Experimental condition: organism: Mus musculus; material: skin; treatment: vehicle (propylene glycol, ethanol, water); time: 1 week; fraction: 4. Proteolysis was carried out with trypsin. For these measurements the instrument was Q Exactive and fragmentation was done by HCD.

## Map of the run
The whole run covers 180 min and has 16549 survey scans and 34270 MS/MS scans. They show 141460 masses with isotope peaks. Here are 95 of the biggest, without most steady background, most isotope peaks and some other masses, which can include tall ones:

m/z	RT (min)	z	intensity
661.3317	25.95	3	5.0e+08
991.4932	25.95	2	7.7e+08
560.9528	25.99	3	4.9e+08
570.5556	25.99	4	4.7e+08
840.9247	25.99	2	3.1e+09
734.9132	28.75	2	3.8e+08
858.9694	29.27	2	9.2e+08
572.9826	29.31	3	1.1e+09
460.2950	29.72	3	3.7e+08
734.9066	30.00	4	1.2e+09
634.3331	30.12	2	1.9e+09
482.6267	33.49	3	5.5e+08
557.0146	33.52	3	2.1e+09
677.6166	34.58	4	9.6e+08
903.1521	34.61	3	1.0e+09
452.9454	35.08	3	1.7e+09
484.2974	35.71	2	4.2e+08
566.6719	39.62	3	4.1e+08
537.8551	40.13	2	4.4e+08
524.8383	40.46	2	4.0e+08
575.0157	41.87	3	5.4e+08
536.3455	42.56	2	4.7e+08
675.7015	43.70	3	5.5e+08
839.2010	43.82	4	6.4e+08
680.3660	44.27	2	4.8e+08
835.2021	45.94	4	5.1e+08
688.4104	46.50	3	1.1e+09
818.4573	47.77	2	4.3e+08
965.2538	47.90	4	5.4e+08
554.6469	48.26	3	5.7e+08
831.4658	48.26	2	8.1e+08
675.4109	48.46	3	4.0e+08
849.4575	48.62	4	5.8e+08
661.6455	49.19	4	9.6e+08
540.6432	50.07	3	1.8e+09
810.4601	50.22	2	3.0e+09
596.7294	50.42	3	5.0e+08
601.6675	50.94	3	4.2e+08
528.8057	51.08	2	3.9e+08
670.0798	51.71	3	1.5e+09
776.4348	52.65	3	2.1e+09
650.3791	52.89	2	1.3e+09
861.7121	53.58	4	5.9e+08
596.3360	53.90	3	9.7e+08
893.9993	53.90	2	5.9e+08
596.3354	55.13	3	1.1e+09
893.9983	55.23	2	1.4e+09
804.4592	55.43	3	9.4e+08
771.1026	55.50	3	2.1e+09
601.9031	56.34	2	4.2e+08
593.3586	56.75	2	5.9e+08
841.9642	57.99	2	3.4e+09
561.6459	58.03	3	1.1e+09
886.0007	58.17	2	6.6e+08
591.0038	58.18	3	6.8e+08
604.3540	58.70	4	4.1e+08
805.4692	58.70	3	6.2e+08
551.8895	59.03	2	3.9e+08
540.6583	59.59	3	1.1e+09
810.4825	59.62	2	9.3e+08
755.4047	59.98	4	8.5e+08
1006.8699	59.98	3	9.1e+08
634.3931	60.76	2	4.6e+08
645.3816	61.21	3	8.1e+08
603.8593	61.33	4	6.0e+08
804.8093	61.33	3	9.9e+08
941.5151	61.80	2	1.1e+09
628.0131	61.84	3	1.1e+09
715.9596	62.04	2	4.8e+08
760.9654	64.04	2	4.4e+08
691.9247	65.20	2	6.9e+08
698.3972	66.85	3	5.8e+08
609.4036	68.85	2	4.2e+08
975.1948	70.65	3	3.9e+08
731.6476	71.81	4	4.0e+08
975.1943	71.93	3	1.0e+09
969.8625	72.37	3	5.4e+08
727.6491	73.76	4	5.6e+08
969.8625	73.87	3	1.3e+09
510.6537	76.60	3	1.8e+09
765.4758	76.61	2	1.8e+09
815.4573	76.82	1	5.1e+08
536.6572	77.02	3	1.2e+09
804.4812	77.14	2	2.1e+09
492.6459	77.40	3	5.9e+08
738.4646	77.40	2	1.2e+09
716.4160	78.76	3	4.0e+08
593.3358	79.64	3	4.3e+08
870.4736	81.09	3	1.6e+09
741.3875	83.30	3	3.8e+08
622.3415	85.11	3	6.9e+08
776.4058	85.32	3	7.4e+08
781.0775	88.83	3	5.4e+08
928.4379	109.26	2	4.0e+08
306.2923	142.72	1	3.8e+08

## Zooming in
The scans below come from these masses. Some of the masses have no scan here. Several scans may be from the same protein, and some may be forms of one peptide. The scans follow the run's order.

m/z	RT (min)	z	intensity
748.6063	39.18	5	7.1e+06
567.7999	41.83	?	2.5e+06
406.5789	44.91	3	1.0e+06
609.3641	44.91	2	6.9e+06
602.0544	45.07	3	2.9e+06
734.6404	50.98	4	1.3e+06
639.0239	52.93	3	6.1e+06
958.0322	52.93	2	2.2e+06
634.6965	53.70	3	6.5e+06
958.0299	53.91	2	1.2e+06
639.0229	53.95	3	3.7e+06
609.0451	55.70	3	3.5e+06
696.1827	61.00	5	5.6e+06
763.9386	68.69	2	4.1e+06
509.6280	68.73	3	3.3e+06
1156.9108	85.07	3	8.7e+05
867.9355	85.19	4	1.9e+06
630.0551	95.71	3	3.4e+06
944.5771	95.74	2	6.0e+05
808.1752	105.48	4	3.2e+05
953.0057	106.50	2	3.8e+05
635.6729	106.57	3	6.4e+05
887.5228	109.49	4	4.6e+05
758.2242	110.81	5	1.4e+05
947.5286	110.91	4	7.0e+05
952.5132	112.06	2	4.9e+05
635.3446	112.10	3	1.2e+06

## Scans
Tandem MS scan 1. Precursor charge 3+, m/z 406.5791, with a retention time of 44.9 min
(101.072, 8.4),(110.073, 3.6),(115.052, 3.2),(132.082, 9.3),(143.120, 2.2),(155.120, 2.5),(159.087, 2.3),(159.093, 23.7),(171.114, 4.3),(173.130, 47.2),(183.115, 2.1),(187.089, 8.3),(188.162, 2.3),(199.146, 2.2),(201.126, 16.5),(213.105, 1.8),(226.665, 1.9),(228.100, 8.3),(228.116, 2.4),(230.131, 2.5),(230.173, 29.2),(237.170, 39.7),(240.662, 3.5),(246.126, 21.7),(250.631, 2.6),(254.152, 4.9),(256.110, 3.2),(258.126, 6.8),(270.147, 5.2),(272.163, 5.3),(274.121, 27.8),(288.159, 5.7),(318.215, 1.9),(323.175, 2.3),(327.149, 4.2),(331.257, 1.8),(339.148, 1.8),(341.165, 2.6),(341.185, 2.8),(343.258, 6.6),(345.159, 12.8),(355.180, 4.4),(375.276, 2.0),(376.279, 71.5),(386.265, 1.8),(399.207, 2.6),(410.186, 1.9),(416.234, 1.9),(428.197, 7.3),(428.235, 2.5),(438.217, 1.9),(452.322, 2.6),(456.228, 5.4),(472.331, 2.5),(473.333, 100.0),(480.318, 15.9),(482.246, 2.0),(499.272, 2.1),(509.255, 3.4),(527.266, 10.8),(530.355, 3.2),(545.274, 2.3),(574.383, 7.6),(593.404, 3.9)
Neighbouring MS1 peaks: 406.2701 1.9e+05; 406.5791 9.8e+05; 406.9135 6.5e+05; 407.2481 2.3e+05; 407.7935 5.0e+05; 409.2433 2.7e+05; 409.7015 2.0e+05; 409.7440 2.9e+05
Top candidate: TVSWAVTPK[TMT6plex], probability 99%
Source protein: Pregnancy zone protein (Pzp, Q61838, Mus musculus)
Assigned peaks:
| m/z | ion |
|---|---|
| 143.120 | internal-AV-CO |
| 159.093 | imm W |
| 171.114 | internal-AV |
| 173.130 | a2 |
| 183.115 | b2-H2O |
| 201.126 | b2 |
| 230.131 | internal-WA-CO |
| 230.173 | whole tag |
| 237.170 | y2^2 |
| 246.126 | internal-SW-CO |
| 254.152 | internal-AVT-H2O |
| 256.110 | internal-SW-H2O |
| 258.126 | internal-WA |
| 270.147 | b3-H2O |
| 272.163 | internal-AVT |
| 274.121 | internal-SW |
| 288.159 | b3 |
| 327.149 | internal-SWA-H2O |
| 345.159 | internal-SWA |
| 376.279 | y1 |
| 456.228 | b4-H2O |
| 473.333 | y2 |
| 527.266 | b5-H2O |
| 545.274 | b5 |
| 574.383 | y3 |

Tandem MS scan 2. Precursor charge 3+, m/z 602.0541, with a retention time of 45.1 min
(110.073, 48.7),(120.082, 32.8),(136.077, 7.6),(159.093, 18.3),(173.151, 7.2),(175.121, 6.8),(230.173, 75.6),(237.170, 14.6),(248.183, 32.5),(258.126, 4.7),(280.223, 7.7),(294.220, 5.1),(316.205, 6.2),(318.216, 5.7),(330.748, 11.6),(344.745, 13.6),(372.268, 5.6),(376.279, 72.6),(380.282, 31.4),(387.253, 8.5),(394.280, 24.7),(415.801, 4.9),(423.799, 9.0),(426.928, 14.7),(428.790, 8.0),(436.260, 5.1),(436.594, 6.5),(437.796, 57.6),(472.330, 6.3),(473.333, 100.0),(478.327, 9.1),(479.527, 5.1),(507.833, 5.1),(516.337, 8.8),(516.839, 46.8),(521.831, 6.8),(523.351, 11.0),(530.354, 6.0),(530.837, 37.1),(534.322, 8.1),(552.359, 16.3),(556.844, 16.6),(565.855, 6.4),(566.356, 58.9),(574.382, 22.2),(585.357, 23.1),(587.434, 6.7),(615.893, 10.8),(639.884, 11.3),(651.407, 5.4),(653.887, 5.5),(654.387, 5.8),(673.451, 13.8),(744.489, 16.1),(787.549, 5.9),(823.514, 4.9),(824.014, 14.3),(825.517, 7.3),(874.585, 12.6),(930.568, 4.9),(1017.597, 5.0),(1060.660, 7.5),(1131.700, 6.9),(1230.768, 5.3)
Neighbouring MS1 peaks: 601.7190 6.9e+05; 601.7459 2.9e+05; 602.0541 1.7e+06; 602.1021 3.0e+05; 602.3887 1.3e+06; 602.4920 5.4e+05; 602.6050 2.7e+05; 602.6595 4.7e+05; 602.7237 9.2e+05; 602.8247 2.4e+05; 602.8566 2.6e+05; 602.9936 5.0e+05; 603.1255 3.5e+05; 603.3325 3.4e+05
Relative to scan 1, this peptide measures about 586.42 Da heavier. Recurring here: that scan's y1, y2, y2^2 and y3. Shifted by that mass: scan 1's b2 to 787.549 (b3 here), b3 to 874.585 (b4 here), b5 to 1131.700 (b6 here).
Top candidate: [TMT6plex]-K[TMT6plex]TVSWAVTPK[TMT6plex], probability 99%
Source protein: Pregnancy zone protein (Pzp, Q61838, Mus musculus)
Assigned peaks:
| m/z | ion |
|---|---|
| 159.093 | imm W |
| 230.173 | whole tag |
| 237.170 | y2^2 |
| 258.126 | internal-WA |
| 294.220 | b1^2 |
| 344.745 | b2^2 |
| 376.279 | y1 |
| 394.280 | b3^2 |
| 428.790 | b4-H2O^2 |
| 437.796 | b4^2 |
| 473.333 | y2 |
| 521.831 | b5-H2O^2 |
| 530.837 | b5^2 |
| 566.356 | b6^2 |
| 574.382 | y3 |
| 587.434 | b1 |
| 615.893 | b7^2 |
| 673.451 | y4 |
| 744.489 | y5 |
| 787.549 | b3 |
| 874.585 | b4 |
| 930.568 | y6 |
| 1017.597 | y7 |
| 1060.660 | b5 |
| 1131.700 | b6 |
| 1230.768 | b7 |

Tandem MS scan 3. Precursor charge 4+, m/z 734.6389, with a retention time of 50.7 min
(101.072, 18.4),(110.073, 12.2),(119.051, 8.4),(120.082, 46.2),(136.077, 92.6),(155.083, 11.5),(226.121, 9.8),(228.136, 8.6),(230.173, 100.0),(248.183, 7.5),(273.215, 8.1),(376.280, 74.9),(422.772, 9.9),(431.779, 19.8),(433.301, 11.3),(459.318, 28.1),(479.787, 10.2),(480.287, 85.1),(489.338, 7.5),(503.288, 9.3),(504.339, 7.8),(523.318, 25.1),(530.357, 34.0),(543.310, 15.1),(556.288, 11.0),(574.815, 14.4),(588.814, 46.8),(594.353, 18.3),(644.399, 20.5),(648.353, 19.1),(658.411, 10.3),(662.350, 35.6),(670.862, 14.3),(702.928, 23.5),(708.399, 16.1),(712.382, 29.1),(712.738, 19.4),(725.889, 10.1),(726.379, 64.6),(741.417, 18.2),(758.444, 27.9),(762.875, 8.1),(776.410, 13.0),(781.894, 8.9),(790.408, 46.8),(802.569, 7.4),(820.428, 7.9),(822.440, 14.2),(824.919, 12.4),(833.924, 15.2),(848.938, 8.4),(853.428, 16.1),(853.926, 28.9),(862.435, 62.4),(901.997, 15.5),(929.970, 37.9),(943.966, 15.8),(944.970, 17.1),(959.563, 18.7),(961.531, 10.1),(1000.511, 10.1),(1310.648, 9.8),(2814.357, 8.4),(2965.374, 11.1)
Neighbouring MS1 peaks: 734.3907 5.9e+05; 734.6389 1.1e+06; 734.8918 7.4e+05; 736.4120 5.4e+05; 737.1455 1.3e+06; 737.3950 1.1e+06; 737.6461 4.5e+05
Top candidate: [TMT6plex]-QK[TMT6plex]EN[Deamidated]GC[Carbamidomethyl]FQQSGYLLNNAM[Oxidation]K[TMT6plex] via the M+1 peak, probability 90%
Source protein: Pregnancy zone protein (Pzp, Q61838, Mus musculus)
Assigned peaks:
| m/z | ion |
|---|---|
| 101.072 | imm Q |
| 120.082 | imm F |
| 136.077 | imm Y |
| 228.136 | internal-LN |
| 230.173 | whole tag |
| 376.280 | y1 |
| 422.772 | b3^2 |
| 459.318 | y2-CH4SO |
| 480.287 | b4^2 |
| 523.318 | y2 |
| 530.357 | y3-CH4SO |
| 588.814 | b6^2 |
| 594.353 | y3 |
| 644.399 | y4-CH4SO |
| 662.350 | b7^2 |
| 708.399 | y4 |
| 726.379 | b8^2 |
| 758.444 | y5-CH4SO |
| 781.894 | b9-NH3^2 |
| 790.408 | b9^2 |
| 822.440 | y5 |
| 824.919 | b10-H2O^2 |
| 833.924 | b10^2 |
| 853.428 | b11-H2O^2 |
| 853.926 | b11-NH3^2 |
| 862.435 | b11^2 |
| 943.966 | b12^2 |
| 959.563 | b4 |
| 1000.511 | b13^2 |

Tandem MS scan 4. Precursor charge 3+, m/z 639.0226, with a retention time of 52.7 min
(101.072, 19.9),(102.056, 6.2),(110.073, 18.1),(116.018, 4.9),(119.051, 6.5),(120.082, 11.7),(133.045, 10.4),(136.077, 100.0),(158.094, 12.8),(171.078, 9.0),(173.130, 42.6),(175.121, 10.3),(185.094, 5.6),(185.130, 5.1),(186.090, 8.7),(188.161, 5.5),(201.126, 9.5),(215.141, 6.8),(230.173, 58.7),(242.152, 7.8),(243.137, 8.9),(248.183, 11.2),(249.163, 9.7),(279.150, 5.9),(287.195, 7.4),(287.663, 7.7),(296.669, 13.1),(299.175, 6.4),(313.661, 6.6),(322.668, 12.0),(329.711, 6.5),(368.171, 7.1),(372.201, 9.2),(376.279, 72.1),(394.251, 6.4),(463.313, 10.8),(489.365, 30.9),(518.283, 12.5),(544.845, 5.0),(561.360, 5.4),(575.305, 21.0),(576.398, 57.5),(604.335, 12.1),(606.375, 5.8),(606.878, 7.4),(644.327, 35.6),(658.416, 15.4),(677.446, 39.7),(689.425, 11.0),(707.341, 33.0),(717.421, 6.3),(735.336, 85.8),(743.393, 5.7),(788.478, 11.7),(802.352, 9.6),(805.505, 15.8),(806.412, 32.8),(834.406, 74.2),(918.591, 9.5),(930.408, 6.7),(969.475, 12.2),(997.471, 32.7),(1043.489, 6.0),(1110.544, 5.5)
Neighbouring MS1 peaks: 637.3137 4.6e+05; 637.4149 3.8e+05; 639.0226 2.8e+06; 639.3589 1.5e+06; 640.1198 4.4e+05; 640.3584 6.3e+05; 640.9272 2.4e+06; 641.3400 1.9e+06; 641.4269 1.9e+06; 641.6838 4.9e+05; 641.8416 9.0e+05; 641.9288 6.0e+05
Top candidate: [TMT6plex]-GSGSGC[Carbamidomethyl]VYLQTSLK[TMT6plex], probability 99%
Source protein: Pregnancy zone protein (Pzp, Q61838, Mus musculus)
Assigned peaks:
| m/z | ion |
|---|---|
| 101.072 | imm Q |
| 133.045 | imm C(cam) |
| 136.077 | imm Y |
| 173.130 | internal-SL-CO |
| 201.126 | internal-SL |
| 230.173 | whole tag |
| 242.152 | internal-LQ |
| 287.195 | b1 |
| 376.279 | y1 |
| 394.251 | y5-H2O^2 |
| 489.365 | y2 |
| 518.283 | b4 |
| 575.305 | b5 |
| 576.398 | y3 |
| 677.446 | y4 |
| 707.341 | a6 |
| 735.336 | b6 |
| 788.478 | y5-NH3 |
| 805.505 | y5 |
| 806.412 | a7 |
| 834.406 | b7 |
| 918.591 | y6 |
| 969.475 | a8 |
| 997.471 | b8 |

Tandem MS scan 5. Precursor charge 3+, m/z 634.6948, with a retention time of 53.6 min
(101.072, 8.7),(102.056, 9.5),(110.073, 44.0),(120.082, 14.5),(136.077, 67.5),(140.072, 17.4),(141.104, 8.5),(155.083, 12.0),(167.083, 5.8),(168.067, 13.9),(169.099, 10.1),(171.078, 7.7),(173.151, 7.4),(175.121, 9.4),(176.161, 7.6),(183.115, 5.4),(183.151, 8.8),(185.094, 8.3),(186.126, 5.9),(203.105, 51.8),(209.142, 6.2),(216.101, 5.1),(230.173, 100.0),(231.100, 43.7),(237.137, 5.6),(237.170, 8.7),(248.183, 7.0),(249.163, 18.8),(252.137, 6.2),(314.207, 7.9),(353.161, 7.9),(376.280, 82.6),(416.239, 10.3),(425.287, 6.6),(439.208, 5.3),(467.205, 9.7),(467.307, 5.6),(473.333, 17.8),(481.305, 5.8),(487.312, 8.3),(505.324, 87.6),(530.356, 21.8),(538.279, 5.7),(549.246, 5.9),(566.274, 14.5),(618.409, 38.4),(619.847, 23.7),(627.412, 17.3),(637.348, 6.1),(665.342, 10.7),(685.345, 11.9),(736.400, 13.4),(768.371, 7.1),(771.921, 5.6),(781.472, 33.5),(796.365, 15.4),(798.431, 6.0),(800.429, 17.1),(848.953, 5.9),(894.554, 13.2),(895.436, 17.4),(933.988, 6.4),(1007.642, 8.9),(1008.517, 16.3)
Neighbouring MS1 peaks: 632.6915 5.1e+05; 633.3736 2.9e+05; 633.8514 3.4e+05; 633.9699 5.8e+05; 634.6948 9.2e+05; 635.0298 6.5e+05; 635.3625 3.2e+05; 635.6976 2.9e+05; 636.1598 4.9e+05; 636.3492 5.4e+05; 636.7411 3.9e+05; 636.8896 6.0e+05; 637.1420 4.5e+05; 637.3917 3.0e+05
Top candidate: TEVNTNHVLIYIEK[TMT6plex], probability 99%
Source protein: Pregnancy zone protein (Pzp, Q61838, Mus musculus)
Assigned peaks:
| m/z | ion |
|---|---|
| 102.056 | imm E |
| 110.073 | imm H |
| 136.077 | imm Y |
| 203.105 | a2 |
| 209.142 | internal-HV-CO |
| 216.101 | internal-NT |
| 230.173 | whole tag |
| 231.100 | b2 |
| 237.137 | internal-HV |
| 353.161 | internal-TNH |
| 376.280 | y1 |
| 467.205 | internal-NTNH |
| 487.312 | y2-H2O |
| 505.324 | y2 |
| 618.409 | y3 |
| 768.371 | a7 |
| 781.472 | y4 |
| 796.365 | b7 |
| 894.554 | y5 |
| 895.436 | b8 |
| 1007.642 | y6 |
| 1008.517 | b9 |

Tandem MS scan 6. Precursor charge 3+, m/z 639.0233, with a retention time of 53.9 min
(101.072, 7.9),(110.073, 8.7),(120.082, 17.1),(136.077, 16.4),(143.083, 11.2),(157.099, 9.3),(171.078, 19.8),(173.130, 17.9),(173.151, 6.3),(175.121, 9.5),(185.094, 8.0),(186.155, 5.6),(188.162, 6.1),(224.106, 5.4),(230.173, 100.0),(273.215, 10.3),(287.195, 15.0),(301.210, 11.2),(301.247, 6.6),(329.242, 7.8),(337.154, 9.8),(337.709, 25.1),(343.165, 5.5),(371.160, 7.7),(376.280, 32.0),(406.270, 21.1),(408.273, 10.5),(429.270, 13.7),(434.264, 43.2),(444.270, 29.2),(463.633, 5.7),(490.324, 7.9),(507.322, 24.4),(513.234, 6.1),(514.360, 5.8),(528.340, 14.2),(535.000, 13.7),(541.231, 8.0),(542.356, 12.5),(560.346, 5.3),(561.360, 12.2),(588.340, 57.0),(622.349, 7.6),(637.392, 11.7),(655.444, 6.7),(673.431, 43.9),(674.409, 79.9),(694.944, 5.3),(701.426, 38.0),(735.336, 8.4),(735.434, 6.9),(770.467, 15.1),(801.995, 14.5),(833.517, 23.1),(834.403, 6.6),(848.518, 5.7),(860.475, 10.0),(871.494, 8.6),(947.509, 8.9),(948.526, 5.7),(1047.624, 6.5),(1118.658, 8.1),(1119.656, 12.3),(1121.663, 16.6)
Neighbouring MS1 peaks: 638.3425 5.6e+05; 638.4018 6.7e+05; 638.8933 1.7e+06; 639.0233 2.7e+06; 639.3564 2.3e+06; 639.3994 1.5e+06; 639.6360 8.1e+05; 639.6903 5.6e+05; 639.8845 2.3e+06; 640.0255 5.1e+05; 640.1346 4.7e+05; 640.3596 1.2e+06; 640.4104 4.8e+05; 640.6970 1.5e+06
The same precursor as scan 4. Recurring here: scan 4's b1, b6, b7 and y1.
Top candidate: [TMT6plex]-GSGSGC[Carbamidomethyl]VYLQTSLK[TMT6plex], probability 90%
Source protein: Pregnancy zone protein (Pzp, Q61838, Mus musculus)
Assigned peaks:
| m/z | ion |
|---|---|
| 101.072 | imm Q |
| 136.077 | imm Y |
| 230.173 | whole tag |
| 287.195 | b1 |
| 376.280 | y1 |
| 735.336 | b6 |
| 834.403 | b7 |

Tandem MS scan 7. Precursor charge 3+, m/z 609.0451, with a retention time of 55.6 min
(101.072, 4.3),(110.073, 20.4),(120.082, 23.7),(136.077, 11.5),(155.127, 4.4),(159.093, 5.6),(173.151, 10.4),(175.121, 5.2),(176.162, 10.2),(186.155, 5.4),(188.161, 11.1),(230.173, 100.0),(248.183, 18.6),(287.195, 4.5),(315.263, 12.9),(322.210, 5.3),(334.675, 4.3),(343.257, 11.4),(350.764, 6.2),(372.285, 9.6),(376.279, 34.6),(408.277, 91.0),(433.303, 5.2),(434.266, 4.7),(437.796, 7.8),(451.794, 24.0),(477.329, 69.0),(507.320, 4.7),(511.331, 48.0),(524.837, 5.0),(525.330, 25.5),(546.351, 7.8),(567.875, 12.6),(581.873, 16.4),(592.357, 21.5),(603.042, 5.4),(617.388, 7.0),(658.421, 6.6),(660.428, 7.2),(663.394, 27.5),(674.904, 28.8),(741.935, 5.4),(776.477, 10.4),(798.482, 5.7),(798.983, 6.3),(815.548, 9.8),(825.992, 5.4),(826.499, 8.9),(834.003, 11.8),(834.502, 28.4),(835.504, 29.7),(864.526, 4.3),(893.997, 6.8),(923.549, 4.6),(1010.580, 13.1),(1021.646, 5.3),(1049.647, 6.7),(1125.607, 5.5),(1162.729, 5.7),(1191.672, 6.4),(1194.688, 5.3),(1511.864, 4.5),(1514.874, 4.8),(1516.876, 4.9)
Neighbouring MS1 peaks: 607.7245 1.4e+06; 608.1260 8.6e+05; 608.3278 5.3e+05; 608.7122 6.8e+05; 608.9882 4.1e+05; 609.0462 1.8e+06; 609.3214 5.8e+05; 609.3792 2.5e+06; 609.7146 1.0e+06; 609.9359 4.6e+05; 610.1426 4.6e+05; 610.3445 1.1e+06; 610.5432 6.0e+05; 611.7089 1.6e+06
Top candidate: [TMT6plex]-LK[TMT6plex]DSFLADTK[TMT6plex], probability 99%
Source protein: Corticosteroid-binding globulin (Serpina6, Q06770, Mus musculus)
Assigned peaks:
| m/z | ion |
|---|---|
| 120.082 | imm F |
| 230.173 | whole tag |
| 315.263 | a1 |
| 343.257 | b1 |
| 350.764 | b2^2 |
| 376.279 | y1 |
| 408.277 | b3^2 |
| 451.794 | b4^2 |
| 477.329 | y2 |
| 525.330 | b5^2 |
| 581.873 | b6^2 |
| 592.357 | y3 |
| 603.042 | precursor-H2O^3 |
| 617.388 | b7^2 |
| 663.394 | y4 |
| 674.904 | b8^2 |
| 741.935 | y9^2 |
| 776.477 | y5 |
| 815.548 | b3 |
| 923.549 | y6 |
| 1010.580 | y7 |
| 1049.647 | b5 |
| 1125.607 | y8 |
| 1162.729 | b6 |

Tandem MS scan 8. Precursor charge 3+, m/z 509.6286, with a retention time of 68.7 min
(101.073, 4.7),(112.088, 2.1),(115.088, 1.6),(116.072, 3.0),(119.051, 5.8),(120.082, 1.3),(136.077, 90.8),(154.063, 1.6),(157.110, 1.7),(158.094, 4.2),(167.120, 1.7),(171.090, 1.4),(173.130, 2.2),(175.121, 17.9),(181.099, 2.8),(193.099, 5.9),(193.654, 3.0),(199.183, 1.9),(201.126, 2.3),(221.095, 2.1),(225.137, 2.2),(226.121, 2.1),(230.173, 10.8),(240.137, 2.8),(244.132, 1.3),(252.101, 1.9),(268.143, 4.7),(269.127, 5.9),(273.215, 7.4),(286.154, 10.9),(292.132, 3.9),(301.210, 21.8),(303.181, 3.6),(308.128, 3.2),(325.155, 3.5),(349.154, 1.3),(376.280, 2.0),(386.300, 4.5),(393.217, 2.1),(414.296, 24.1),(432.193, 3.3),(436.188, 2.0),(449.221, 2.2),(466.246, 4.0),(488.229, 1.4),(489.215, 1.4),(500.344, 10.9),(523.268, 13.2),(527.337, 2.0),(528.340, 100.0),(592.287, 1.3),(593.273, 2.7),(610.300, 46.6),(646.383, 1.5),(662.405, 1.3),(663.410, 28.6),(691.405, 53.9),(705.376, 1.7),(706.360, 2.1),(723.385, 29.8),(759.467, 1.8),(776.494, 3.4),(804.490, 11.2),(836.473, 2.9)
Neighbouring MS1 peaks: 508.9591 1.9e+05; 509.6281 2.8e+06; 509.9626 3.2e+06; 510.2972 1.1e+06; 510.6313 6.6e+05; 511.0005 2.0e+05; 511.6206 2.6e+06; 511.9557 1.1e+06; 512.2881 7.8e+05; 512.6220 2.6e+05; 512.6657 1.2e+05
Top candidate: [TMT6plex]-AINYLISGYQR, probability 99%
Source protein: Pregnancy zone protein (Pzp, Q61838, Mus musculus)
Assigned peaks:
| m/z | ion |
|---|---|
| 101.073 | imm Q |
| 112.088 | imm R-NH3 |
| 136.077 | imm Y |
| 157.110 | y1-H2O |
| 158.094 | y1-NH3 |
| 173.130 | internal-IS-CO |
| 175.121 | y1 |
| 193.099 | internal-GY-CO |
| 201.126 | internal-IS |
| 221.095 | internal-GY |
| 230.173 | whole tag |
| 273.215 | a1 |
| 286.154 | y2-NH3 |
| 292.132 | internal-YQ |
| 301.210 | b1 |
| 303.181 | y2 |
| 308.128 | internal-SGY |
| 349.154 | internal-GYQ |
| 386.300 | a2 |
| 414.296 | b2 |
| 436.188 | internal-SGYQ |
| 449.221 | y3-NH3 |
| 466.246 | y3 |
| 500.344 | a3 |
| 523.268 | y4 |
| 528.340 | b3 |
| 592.287 | y5-H2O |
| 593.273 | y5-NH3 |
| 610.300 | y5 |
| 663.410 | a4 |
| 691.405 | b4 |
| 705.376 | y6-H2O |
| 706.360 | y6-NH3 |
| 723.385 | y6 |
| 776.494 | a5 |
| 804.490 | b5 |
| 836.473 | y7 |

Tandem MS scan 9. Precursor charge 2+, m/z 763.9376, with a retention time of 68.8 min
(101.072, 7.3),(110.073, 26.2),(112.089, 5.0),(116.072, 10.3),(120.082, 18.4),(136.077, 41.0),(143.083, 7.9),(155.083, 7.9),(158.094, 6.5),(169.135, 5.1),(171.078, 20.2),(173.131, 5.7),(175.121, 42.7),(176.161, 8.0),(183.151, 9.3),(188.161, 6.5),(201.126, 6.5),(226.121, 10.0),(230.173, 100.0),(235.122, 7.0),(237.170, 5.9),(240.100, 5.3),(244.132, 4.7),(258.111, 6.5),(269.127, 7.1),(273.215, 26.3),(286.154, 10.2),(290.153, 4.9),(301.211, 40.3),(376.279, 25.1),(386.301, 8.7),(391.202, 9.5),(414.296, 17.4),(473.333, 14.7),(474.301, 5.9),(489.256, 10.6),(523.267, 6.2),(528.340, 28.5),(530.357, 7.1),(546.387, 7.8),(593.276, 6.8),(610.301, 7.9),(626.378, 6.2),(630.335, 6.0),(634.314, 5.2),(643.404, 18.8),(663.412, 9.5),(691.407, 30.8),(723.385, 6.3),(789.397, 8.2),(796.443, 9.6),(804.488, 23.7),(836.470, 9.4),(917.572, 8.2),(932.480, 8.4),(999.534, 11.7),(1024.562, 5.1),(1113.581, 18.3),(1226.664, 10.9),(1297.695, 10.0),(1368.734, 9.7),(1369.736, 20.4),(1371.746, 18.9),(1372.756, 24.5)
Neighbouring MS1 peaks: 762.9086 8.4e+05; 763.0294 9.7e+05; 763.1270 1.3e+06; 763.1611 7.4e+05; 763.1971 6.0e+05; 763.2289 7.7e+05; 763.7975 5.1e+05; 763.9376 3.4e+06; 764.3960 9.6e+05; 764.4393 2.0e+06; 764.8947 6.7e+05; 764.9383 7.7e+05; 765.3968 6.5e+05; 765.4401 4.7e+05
Same neutral mass as scan 8, in a different charge state and at about the same time. The peaks in common include scan 8's b3, b4, b5, y1, y4, y5, y6 and y7.
Top candidate: [TMT6plex]-AINYLISGYQR, probability 99%
Source protein: Pregnancy zone protein (Pzp, Q61838, Mus musculus)
Assigned peaks:
| m/z | ion |
|---|---|
| 101.072 | imm Q |
| 112.089 | imm R-NH3 |
| 136.077 | imm Y |
| 158.094 | y1-NH3 |
| 173.131 | internal-IS-CO |
| 175.121 | y1 |
| 201.126 | internal-IS |
| 230.173 | whole tag |
| 273.215 | a1 |
| 286.154 | y2-NH3 |
| 301.211 | b1 |
| 386.301 | a2 |
| 391.202 | internal-INY |
| 414.296 | b2 |
| 523.267 | y4 |
| 528.340 | b3 |
| 593.276 | y5-NH3 |
| 610.301 | y5 |
| 663.412 | a4 |
| 691.407 | b4 |
| 723.385 | y6 |
| 804.488 | b5 |
| 836.470 | y7 |
| 917.572 | b6 |
| 999.534 | y8 |
| 1113.581 | y9 |
| 1226.664 | y10 |

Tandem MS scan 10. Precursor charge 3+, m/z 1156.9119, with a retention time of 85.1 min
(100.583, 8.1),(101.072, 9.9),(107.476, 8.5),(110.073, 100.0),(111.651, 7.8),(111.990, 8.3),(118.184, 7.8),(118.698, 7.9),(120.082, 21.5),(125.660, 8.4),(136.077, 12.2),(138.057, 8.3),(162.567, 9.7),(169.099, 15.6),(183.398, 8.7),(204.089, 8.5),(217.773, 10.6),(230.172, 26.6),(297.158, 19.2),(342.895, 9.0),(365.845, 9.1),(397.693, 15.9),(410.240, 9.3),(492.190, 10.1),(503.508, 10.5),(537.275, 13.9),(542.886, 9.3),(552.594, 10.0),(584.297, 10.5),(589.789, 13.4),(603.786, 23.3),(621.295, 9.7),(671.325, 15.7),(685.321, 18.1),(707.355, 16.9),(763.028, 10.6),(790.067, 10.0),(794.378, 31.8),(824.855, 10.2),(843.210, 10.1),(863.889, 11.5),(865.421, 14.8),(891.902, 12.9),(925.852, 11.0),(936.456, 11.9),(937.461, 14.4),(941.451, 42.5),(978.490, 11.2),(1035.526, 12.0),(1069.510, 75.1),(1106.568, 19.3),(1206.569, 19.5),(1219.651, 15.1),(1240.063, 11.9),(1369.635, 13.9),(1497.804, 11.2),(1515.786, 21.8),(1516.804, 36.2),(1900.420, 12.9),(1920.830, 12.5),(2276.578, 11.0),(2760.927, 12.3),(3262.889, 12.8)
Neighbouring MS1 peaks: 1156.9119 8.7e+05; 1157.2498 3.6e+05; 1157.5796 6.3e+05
Top candidate: [TMT6plex]-FC[Carbamidomethyl]QEFQHYPAMGGVAPQALAVAASGPGSSFR via the M+1 peak, probability 98%
Source protein: Pregnancy zone protein (Pzp, Q61838, Mus musculus)
Assigned peaks:
| m/z | ion |
|---|---|
| 101.072 | imm Q |
| 110.073 | imm H |
| 120.082 | imm F |
| 136.077 | imm Y |
| 169.099 | internal-PA |
| 230.172 | whole tag |
| 297.158 | internal-APQ |
| 397.693 | y8^2 |
| 410.240 | internal-PQAL |
| 537.275 | b2 |
| 603.786 | b7^2 |
| 685.321 | b8^2 |
| 707.355 | y7 |
| 794.378 | b4 |
| 865.421 | y9 |
| 891.902 | b13^2 |
| 936.456 | y10 |
| 937.461 | y10 M+1 |
| 941.451 | b5 |
| 1035.526 | y11 |
| 1069.510 | b6 |
| 1106.568 | y12 |
| 1206.569 | b7 |
| 1219.651 | y13 |
| 1369.635 | b8 |
| 1497.804 | y16-H2O |
| 1515.786 | y16 |

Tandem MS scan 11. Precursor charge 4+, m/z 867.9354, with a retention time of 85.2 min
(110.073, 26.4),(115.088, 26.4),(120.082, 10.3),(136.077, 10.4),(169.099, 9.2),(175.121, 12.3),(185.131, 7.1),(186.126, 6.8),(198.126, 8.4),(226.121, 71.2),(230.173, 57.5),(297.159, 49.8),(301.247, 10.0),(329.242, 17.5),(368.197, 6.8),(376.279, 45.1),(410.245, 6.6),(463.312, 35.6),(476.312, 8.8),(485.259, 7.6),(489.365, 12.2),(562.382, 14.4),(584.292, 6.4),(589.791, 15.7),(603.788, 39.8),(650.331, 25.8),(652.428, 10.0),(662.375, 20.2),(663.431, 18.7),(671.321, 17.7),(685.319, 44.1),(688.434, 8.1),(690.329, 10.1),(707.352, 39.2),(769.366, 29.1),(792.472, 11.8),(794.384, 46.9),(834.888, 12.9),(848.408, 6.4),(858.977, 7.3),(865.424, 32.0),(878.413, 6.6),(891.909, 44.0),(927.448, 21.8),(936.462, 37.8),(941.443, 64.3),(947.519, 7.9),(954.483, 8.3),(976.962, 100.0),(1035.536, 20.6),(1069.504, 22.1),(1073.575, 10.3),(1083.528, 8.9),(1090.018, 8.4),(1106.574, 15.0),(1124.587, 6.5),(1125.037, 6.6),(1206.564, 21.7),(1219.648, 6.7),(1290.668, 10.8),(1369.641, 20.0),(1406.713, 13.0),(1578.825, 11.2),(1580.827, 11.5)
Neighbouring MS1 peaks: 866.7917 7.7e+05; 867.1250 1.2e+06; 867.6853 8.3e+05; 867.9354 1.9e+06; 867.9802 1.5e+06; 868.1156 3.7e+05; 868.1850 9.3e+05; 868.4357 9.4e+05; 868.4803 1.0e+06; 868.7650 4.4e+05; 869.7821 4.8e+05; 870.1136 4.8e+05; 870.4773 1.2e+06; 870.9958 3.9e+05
Top candidate: [TMT6plex]-FC[Carbamidomethyl]QEFQHYPAMGGVAPQALAVAASGPGSSFR via the M+1 peak, probability 99%
Source protein: Pregnancy zone protein (Pzp, Q61838, Mus musculus)
Assigned peaks:
| m/z | ion |
|---|---|
| 110.073 | imm H |
| 120.082 | imm F |
| 136.077 | imm Y |
| 169.099 | internal-PA |
| 175.121 | y1 |
| 185.131 | internal-AL |
| 198.126 | internal-PQ-CO |
| 226.121 | internal-PQ |
| 230.173 | whole tag |
| 297.159 | internal-APQ |
| 368.197 | internal-APQA |
| 410.245 | internal-PQAL |
| 603.788 | b7^2 |
| 650.331 | y6 |
| 685.319 | b8^2 |
| 690.329 | y7-NH3 |
| 707.352 | y7 |
| 769.366 | b10^2 |
| 794.384 | b4 |
| 834.888 | b11^2 |
| 865.424 | y9 |
| 891.909 | b13^2 |
| 936.462 | y10 |
| 941.443 | b5 |
| 976.962 | b15^2 |
| 1035.536 | y11 |
| 1069.504 | b6 |
| 1106.574 | y12 |
| 1125.037 | b18^2 |
| 1206.564 | b7 |
| 1219.648 | y13 |
| 1369.641 | b8 |

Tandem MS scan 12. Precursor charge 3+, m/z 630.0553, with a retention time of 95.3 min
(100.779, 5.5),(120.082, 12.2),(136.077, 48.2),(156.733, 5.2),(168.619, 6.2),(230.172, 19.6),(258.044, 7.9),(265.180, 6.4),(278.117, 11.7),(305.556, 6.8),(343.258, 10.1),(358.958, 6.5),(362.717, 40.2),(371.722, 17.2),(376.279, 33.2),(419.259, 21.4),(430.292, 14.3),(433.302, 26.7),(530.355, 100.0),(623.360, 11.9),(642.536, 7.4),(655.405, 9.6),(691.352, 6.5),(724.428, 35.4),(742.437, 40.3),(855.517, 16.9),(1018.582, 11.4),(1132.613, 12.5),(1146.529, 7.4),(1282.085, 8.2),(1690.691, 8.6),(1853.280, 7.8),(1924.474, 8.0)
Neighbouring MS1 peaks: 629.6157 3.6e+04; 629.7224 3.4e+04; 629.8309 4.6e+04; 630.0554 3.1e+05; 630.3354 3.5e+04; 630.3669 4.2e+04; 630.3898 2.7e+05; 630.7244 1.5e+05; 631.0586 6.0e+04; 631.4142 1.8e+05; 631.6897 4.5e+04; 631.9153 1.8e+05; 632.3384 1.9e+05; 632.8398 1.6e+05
Top candidate: [TMT6plex]-LSPQSIYNLLPGK[TMT6plex], probability 99%
Source protein: Pregnancy zone protein (Pzp, Q61838, Mus musculus)
Assigned peaks:
| m/z | ion |
|---|---|
| 136.077 | imm Y |
| 230.172 | whole tag |
| 278.117 | internal-YN |
| 343.258 | b1 |
| 376.279 | y1 |
| 430.292 | b2 |
| 433.302 | y2 |
| 530.355 | y3 |
| 655.405 | b4 |
| 724.428 | b5-H2O |
| 742.437 | b5 |
| 855.517 | b6 |
| 1018.582 | b7 |

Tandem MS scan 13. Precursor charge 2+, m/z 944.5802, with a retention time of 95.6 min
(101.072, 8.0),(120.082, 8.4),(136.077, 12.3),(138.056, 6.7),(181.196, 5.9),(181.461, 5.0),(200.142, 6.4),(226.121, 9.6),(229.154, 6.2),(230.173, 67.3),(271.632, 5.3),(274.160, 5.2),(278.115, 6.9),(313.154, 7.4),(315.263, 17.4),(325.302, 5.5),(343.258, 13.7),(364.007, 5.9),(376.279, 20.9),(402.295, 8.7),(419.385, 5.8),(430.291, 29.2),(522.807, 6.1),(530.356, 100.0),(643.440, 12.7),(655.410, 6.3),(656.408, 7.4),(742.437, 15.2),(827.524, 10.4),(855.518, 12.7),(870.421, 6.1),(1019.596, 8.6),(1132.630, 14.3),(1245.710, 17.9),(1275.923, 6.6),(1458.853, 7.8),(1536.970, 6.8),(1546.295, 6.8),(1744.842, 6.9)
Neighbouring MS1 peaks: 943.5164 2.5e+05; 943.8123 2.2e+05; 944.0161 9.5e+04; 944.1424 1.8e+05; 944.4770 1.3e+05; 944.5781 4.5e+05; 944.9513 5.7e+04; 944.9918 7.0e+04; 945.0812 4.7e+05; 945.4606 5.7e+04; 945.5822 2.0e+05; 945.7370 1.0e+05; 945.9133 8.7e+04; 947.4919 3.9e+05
Same neutral mass as scan 12, at another charge and at about the same time. The peaks in common include scan 12's b1, b2, b4, b5, b6, y1 and y3.
Top candidate: [TMT6plex]-LSPQSIYNLLPGK[TMT6plex], probability 99%
Source protein: Pregnancy zone protein (Pzp, Q61838, Mus musculus)
Assigned peaks:
| m/z | ion |
|---|---|
| 101.072 | imm Q |
| 136.077 | imm Y |
| 226.121 | internal-PQ |
| 230.173 | whole tag |
| 278.115 | internal-YN |
| 313.154 | internal-SPQ |
| 315.263 | a1 |
| 343.258 | b1 |
| 376.279 | y1 |
| 402.295 | a2 |
| 430.291 | b2 |
| 530.356 | y3 |
| 643.440 | y4 |
| 655.410 | b4 |
| 742.437 | b5 |
| 827.524 | a6 |
| 855.518 | b6 |
| 1132.630 | b8 |
| 1245.710 | b9 |

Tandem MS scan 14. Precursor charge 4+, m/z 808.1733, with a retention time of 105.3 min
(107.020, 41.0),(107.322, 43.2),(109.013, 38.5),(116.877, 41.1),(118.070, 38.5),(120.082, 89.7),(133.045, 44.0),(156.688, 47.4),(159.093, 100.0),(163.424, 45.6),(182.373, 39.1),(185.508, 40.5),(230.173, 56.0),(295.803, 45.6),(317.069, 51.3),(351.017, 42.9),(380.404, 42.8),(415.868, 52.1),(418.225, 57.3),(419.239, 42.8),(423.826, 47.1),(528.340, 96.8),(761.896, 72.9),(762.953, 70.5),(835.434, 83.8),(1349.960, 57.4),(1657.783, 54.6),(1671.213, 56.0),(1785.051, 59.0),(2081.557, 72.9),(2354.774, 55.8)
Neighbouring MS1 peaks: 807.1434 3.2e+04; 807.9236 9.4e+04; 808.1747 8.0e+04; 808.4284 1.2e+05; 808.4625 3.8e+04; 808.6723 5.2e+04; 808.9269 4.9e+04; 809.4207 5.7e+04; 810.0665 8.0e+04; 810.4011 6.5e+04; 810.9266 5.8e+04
Top candidate: [TMT6plex]-NALFC[Carbamidomethyl]LETAWASISQSQESHVYTK[TMT6plex] via the M+1 peak, probability 55%
Source protein: Pregnancy zone protein (Pzp, Q61838, Mus musculus), if the peptide is right
Assigned peaks:
| m/z | ion |
|---|---|
| 120.082 | imm F |
| 133.045 | imm C(cam) |
| 159.093 | imm W |
| 528.340 | b3 |
| 761.896 | y11^2 |
| 835.434 | b5 |

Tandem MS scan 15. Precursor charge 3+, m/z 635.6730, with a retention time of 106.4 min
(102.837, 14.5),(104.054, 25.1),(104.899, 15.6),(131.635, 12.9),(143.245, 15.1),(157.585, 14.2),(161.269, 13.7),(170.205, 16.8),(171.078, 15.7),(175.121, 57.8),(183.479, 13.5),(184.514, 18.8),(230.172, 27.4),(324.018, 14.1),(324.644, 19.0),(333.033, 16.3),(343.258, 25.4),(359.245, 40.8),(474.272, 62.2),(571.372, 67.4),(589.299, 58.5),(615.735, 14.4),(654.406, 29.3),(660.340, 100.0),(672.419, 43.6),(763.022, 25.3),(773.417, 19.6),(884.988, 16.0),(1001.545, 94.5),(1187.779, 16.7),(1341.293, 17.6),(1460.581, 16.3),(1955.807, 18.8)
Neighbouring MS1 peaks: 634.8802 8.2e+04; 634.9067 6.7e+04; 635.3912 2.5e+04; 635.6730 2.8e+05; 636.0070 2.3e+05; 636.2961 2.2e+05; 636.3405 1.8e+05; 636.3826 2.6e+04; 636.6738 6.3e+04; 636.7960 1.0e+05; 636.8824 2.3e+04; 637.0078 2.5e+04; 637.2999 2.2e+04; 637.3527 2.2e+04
Top candidate: [TMT6plex]-LLDTVDDMLAN[Deamidated]DIAR, probability 99%
Source protein: EH domain-containing protein 1 (Ehd1, Q9WVK4, Mus musculus)
Assigned peaks:
| m/z | ion |
|---|---|
| 104.054 | imm M |
| 175.121 | y1 |
| 230.172 | whole tag |
| 343.258 | b1 |
| 359.245 | y3 |
| 474.272 | y4 |
| 571.372 | b3 |
| 589.299 | y5 |
| 654.406 | b4-H2O |
| 660.340 | y6 |
| 672.419 | b4 |
| 773.417 | y7 |
| 1001.545 | b7 |

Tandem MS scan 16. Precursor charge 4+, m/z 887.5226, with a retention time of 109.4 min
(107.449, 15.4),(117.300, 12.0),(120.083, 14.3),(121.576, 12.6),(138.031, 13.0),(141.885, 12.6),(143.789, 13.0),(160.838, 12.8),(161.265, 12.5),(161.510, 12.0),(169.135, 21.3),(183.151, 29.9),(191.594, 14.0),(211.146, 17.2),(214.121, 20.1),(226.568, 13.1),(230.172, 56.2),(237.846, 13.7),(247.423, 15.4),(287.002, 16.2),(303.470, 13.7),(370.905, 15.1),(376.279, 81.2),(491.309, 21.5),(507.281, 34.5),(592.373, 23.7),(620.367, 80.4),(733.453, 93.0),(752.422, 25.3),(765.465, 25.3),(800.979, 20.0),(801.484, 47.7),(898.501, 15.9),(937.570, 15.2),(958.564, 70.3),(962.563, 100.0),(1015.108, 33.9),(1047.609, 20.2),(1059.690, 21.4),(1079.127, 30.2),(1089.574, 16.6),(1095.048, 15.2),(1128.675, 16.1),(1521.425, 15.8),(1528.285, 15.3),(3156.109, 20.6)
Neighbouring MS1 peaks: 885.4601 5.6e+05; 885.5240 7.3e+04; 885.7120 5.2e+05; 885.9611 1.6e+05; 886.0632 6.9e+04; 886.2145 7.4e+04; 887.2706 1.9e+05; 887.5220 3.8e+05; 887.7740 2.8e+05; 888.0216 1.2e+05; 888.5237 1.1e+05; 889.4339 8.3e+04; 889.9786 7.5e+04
Top candidate: [TMT6plex]-YNILPVADGK[TMT6plex]APFALQVNTLPLNFDK[TMT6plex] via the M+1 peak, probability 95%
Source protein: Pregnancy zone protein (Pzp, Q61838, Mus musculus)
Assigned peaks:
| m/z | ion |
|---|---|
| 120.083 | imm F |
| 183.151 | internal-LP-CO |
| 211.146 | internal-LP |
| 214.121 | internal-VN |
| 230.172 | whole tag |
| 376.279 | y1 |
| 491.309 | y2 |
| 507.281 | b2 |
| 592.373 | a3 |
| 620.367 | b3 |
| 733.453 | b4 |
| 752.422 | y4 |
| 765.465 | b10^2 |
| 800.979 | b11^2 |
| 801.484 | b11^2 M+1 |
| 958.564 | b14^2 |
| 962.563 | y6 |
| 1015.108 | b15^2 |
| 1079.127 | b16^2 |
| 1128.675 | b17^2 |

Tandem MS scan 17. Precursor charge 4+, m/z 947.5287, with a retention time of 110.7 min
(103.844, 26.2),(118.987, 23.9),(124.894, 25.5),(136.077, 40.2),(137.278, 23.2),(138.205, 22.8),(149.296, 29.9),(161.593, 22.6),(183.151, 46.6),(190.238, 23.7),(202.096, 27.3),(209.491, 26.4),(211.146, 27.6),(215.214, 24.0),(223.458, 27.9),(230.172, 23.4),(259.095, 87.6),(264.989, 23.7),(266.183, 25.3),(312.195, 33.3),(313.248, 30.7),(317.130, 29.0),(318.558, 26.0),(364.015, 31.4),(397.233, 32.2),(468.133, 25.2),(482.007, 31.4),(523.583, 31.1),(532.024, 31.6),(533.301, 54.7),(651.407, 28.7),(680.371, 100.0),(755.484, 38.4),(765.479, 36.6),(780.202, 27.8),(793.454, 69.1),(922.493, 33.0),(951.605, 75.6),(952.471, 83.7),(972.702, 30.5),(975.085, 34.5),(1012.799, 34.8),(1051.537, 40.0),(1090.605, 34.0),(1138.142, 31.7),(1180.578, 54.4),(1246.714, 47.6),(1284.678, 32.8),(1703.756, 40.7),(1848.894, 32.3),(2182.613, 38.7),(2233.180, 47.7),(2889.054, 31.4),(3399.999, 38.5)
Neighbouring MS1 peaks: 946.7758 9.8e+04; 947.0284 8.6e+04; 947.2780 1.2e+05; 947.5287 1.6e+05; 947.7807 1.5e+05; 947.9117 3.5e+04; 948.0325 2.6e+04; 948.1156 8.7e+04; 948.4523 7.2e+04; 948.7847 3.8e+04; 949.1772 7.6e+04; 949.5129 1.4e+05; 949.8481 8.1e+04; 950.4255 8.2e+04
Top candidate: [TMT6plex]-TMAFLEEELPITAC[Carbamidomethyl]GVYTYGK[TMT6plex]PVPGLVTLR via the M+3 peak, probability 90%
Source protein: Pregnancy zone protein (Pzp, Q61838, Mus musculus)
Assigned peaks:
| m/z | ion |
|---|---|
| 136.077 | imm Y |
| 230.172 | whole tag |
| 312.195 | internal-PIT |
| 317.130 | internal-C[Carbamidomethyl]GV |
| 533.301 | b3 |
| 680.371 | b4 |
| 755.484 | y7 |
| 793.454 | b5 |
| 922.493 | b6 |
| 951.605 | y9 |
| 975.085 | y16^2 |
| 1051.537 | b7 |
| 1090.605 | y18^2 |
| 1180.578 | b8 |

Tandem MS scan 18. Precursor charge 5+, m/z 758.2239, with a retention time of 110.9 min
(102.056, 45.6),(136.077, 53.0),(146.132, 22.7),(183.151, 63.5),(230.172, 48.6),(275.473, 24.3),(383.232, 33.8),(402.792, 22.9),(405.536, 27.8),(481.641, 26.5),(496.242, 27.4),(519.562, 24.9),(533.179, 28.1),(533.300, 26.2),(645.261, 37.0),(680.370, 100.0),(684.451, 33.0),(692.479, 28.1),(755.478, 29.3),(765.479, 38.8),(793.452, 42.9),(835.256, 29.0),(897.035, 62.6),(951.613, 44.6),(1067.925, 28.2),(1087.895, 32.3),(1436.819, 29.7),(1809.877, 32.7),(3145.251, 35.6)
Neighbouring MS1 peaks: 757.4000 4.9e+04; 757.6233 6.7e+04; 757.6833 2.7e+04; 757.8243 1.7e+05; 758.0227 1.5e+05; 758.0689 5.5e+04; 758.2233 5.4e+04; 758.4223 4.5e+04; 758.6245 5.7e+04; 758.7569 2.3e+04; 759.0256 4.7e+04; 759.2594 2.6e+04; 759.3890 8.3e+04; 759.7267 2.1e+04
Top candidate: [TMT6plex]-TMAFLEEELPITAC[Carbamidomethyl]GVYTYGK[TMT6plex]PVPGLVTLR via the M+3 peak, probability 60%
Source protein: Pregnancy zone protein (Pzp, Q61838, Mus musculus), if the peptide is right
Assigned peaks:
| m/z | ion |
|---|---|
| 102.056 | imm E |
| 136.077 | imm Y |
| 230.172 | whole tag |
| 383.232 | internal-PITA |
| 533.300 | b3 |
| 680.370 | b4 |
| 755.478 | y7 |
| 793.452 | b5 |
| 897.035 | y14^2 |
| 951.613 | y9 |

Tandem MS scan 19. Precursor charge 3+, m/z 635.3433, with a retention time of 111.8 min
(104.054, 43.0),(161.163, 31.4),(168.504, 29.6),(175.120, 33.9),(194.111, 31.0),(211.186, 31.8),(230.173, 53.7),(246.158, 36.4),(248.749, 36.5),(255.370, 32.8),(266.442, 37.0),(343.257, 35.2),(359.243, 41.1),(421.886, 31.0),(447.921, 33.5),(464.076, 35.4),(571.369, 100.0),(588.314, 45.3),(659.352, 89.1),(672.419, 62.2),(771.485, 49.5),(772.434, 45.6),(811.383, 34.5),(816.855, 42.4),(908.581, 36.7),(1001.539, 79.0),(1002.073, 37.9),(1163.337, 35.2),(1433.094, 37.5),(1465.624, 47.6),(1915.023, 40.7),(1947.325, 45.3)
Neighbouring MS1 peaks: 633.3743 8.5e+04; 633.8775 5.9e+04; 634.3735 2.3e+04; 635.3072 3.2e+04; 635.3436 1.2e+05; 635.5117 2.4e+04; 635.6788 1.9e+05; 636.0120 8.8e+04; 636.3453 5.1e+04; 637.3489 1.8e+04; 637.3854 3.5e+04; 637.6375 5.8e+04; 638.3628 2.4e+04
Relative to scan 15, this peptide measures about 0.99 Da lighter. The peaks in common include scan 15's b1, b3, b4, b7, y1 and y3. Shifted by that mass: scan 15's y5 to 588.314, y6 to 659.352, y7 to 772.434.
Top candidate: [TMT6plex]-LLDTVDDMLANDIAR, probability 99%
Source protein: EH domain-containing protein 1 (Ehd1, Q9WVK4, Mus musculus)
Assigned peaks:
| m/z | ion |
|---|---|
| 104.054 | imm M |
| 175.120 | y1 |
| 230.173 | whole tag |
| 246.158 | y2 |
| 343.257 | b1 |
| 359.243 | y3 |
| 571.369 | b3 |
| 588.314 | y5 |
| 659.352 | y6 |
| 672.419 | b4 |
| 771.485 | b5 |
| 772.434 | y7 |
| 1001.539 | b7 |

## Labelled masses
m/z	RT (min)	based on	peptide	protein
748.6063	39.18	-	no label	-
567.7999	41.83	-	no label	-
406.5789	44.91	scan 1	TVSWAVTPK[TMT6plex]	Pzp
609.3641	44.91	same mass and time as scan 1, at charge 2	TVSWAVTPK[TMT6plex]	Pzp
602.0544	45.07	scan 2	[TMT6plex]-K[TMT6plex]TVSWAVTPK[TMT6plex]	Pzp
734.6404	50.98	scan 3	[TMT6plex]-QK[TMT6plex]EN[Deamidated]GC[Carbamidomethyl]FQQSGYLLNNAM[Oxidation]K[TMT6plex] via the M+1 peak	Pzp
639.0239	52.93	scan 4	[TMT6plex]-GSGSGC[Carbamidomethyl]VYLQTSLK[TMT6plex]	Pzp
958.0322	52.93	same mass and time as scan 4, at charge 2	[TMT6plex]-GSGSGC[Carbamidomethyl]VYLQTSLK[TMT6plex]	Pzp
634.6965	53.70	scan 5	TEVNTNHVLIYIEK[TMT6plex]	Pzp
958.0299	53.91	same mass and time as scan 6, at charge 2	[TMT6plex]-GSGSGC[Carbamidomethyl]VYLQTSLK[TMT6plex]	Pzp
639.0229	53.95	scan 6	[TMT6plex]-GSGSGC[Carbamidomethyl]VYLQTSLK[TMT6plex]	Pzp
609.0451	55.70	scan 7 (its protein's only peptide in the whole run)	[TMT6plex]-LK[TMT6plex]DSFLADTK[TMT6plex]	Serpina6 (rests on one peptide)
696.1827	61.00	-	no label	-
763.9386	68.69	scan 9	[TMT6plex]-AINYLISGYQR	Pzp
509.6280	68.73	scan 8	[TMT6plex]-AINYLISGYQR	Pzp
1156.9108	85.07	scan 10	[TMT6plex]-FC[Carbamidomethyl]QEFQHYPAMGGVAPQALAVAASGPGSSFR via the M+1 peak	Pzp
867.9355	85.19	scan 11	[TMT6plex]-FC[Carbamidomethyl]QEFQHYPAMGGVAPQALAVAASGPGSSFR via the M+1 peak	Pzp
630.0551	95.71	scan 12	[TMT6plex]-LSPQSIYNLLPGK[TMT6plex]	Pzp
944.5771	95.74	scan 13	[TMT6plex]-LSPQSIYNLLPGK[TMT6plex]	Pzp
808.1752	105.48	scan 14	[TMT6plex]-NALFC[Carbamidomethyl]LETAWASISQSQESHVYTK[TMT6plex] via the M+1 peak (uncertain)	Pzp, if the peptide is right
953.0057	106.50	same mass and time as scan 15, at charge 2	[TMT6plex]-LLDTVDDMLAN[Deamidated]DIAR	Ehd1
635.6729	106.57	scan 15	[TMT6plex]-LLDTVDDMLAN[Deamidated]DIAR	Ehd1
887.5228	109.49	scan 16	[TMT6plex]-YNILPVADGK[TMT6plex]APFALQVNTLPLNFDK[TMT6plex] via the M+1 peak	Pzp
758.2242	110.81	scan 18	[TMT6plex]-TMAFLEEELPITAC[Carbamidomethyl]GVYTYGK[TMT6plex]PVPGLVTLR via the M+3 peak (uncertain)	Pzp, if the peptide is right
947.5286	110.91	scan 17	[TMT6plex]-TMAFLEEELPITAC[Carbamidomethyl]GVYTYGK[TMT6plex]PVPGLVTLR via the M+3 peak	Pzp
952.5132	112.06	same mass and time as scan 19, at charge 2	[TMT6plex]-LLDTVDDMLANDIAR	Ehd1
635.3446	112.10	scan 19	[TMT6plex]-LLDTVDDMLANDIAR	Ehd1

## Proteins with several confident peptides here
- Scans 1, 2, 3, 4, 5, 6, 8, 9, 10, 11, 12, 13, 16 and 17: 10 peptides of Pregnancy zone protein (Pzp, Q61838, Mus musculus). These scans cover residues 236-265, 612-624, 688-718, 866-875, 1016-1026, 1087-1105, 1334-1373 and 1427-1440 of its 1495 residues. Scans 14 and 18 may belong here too.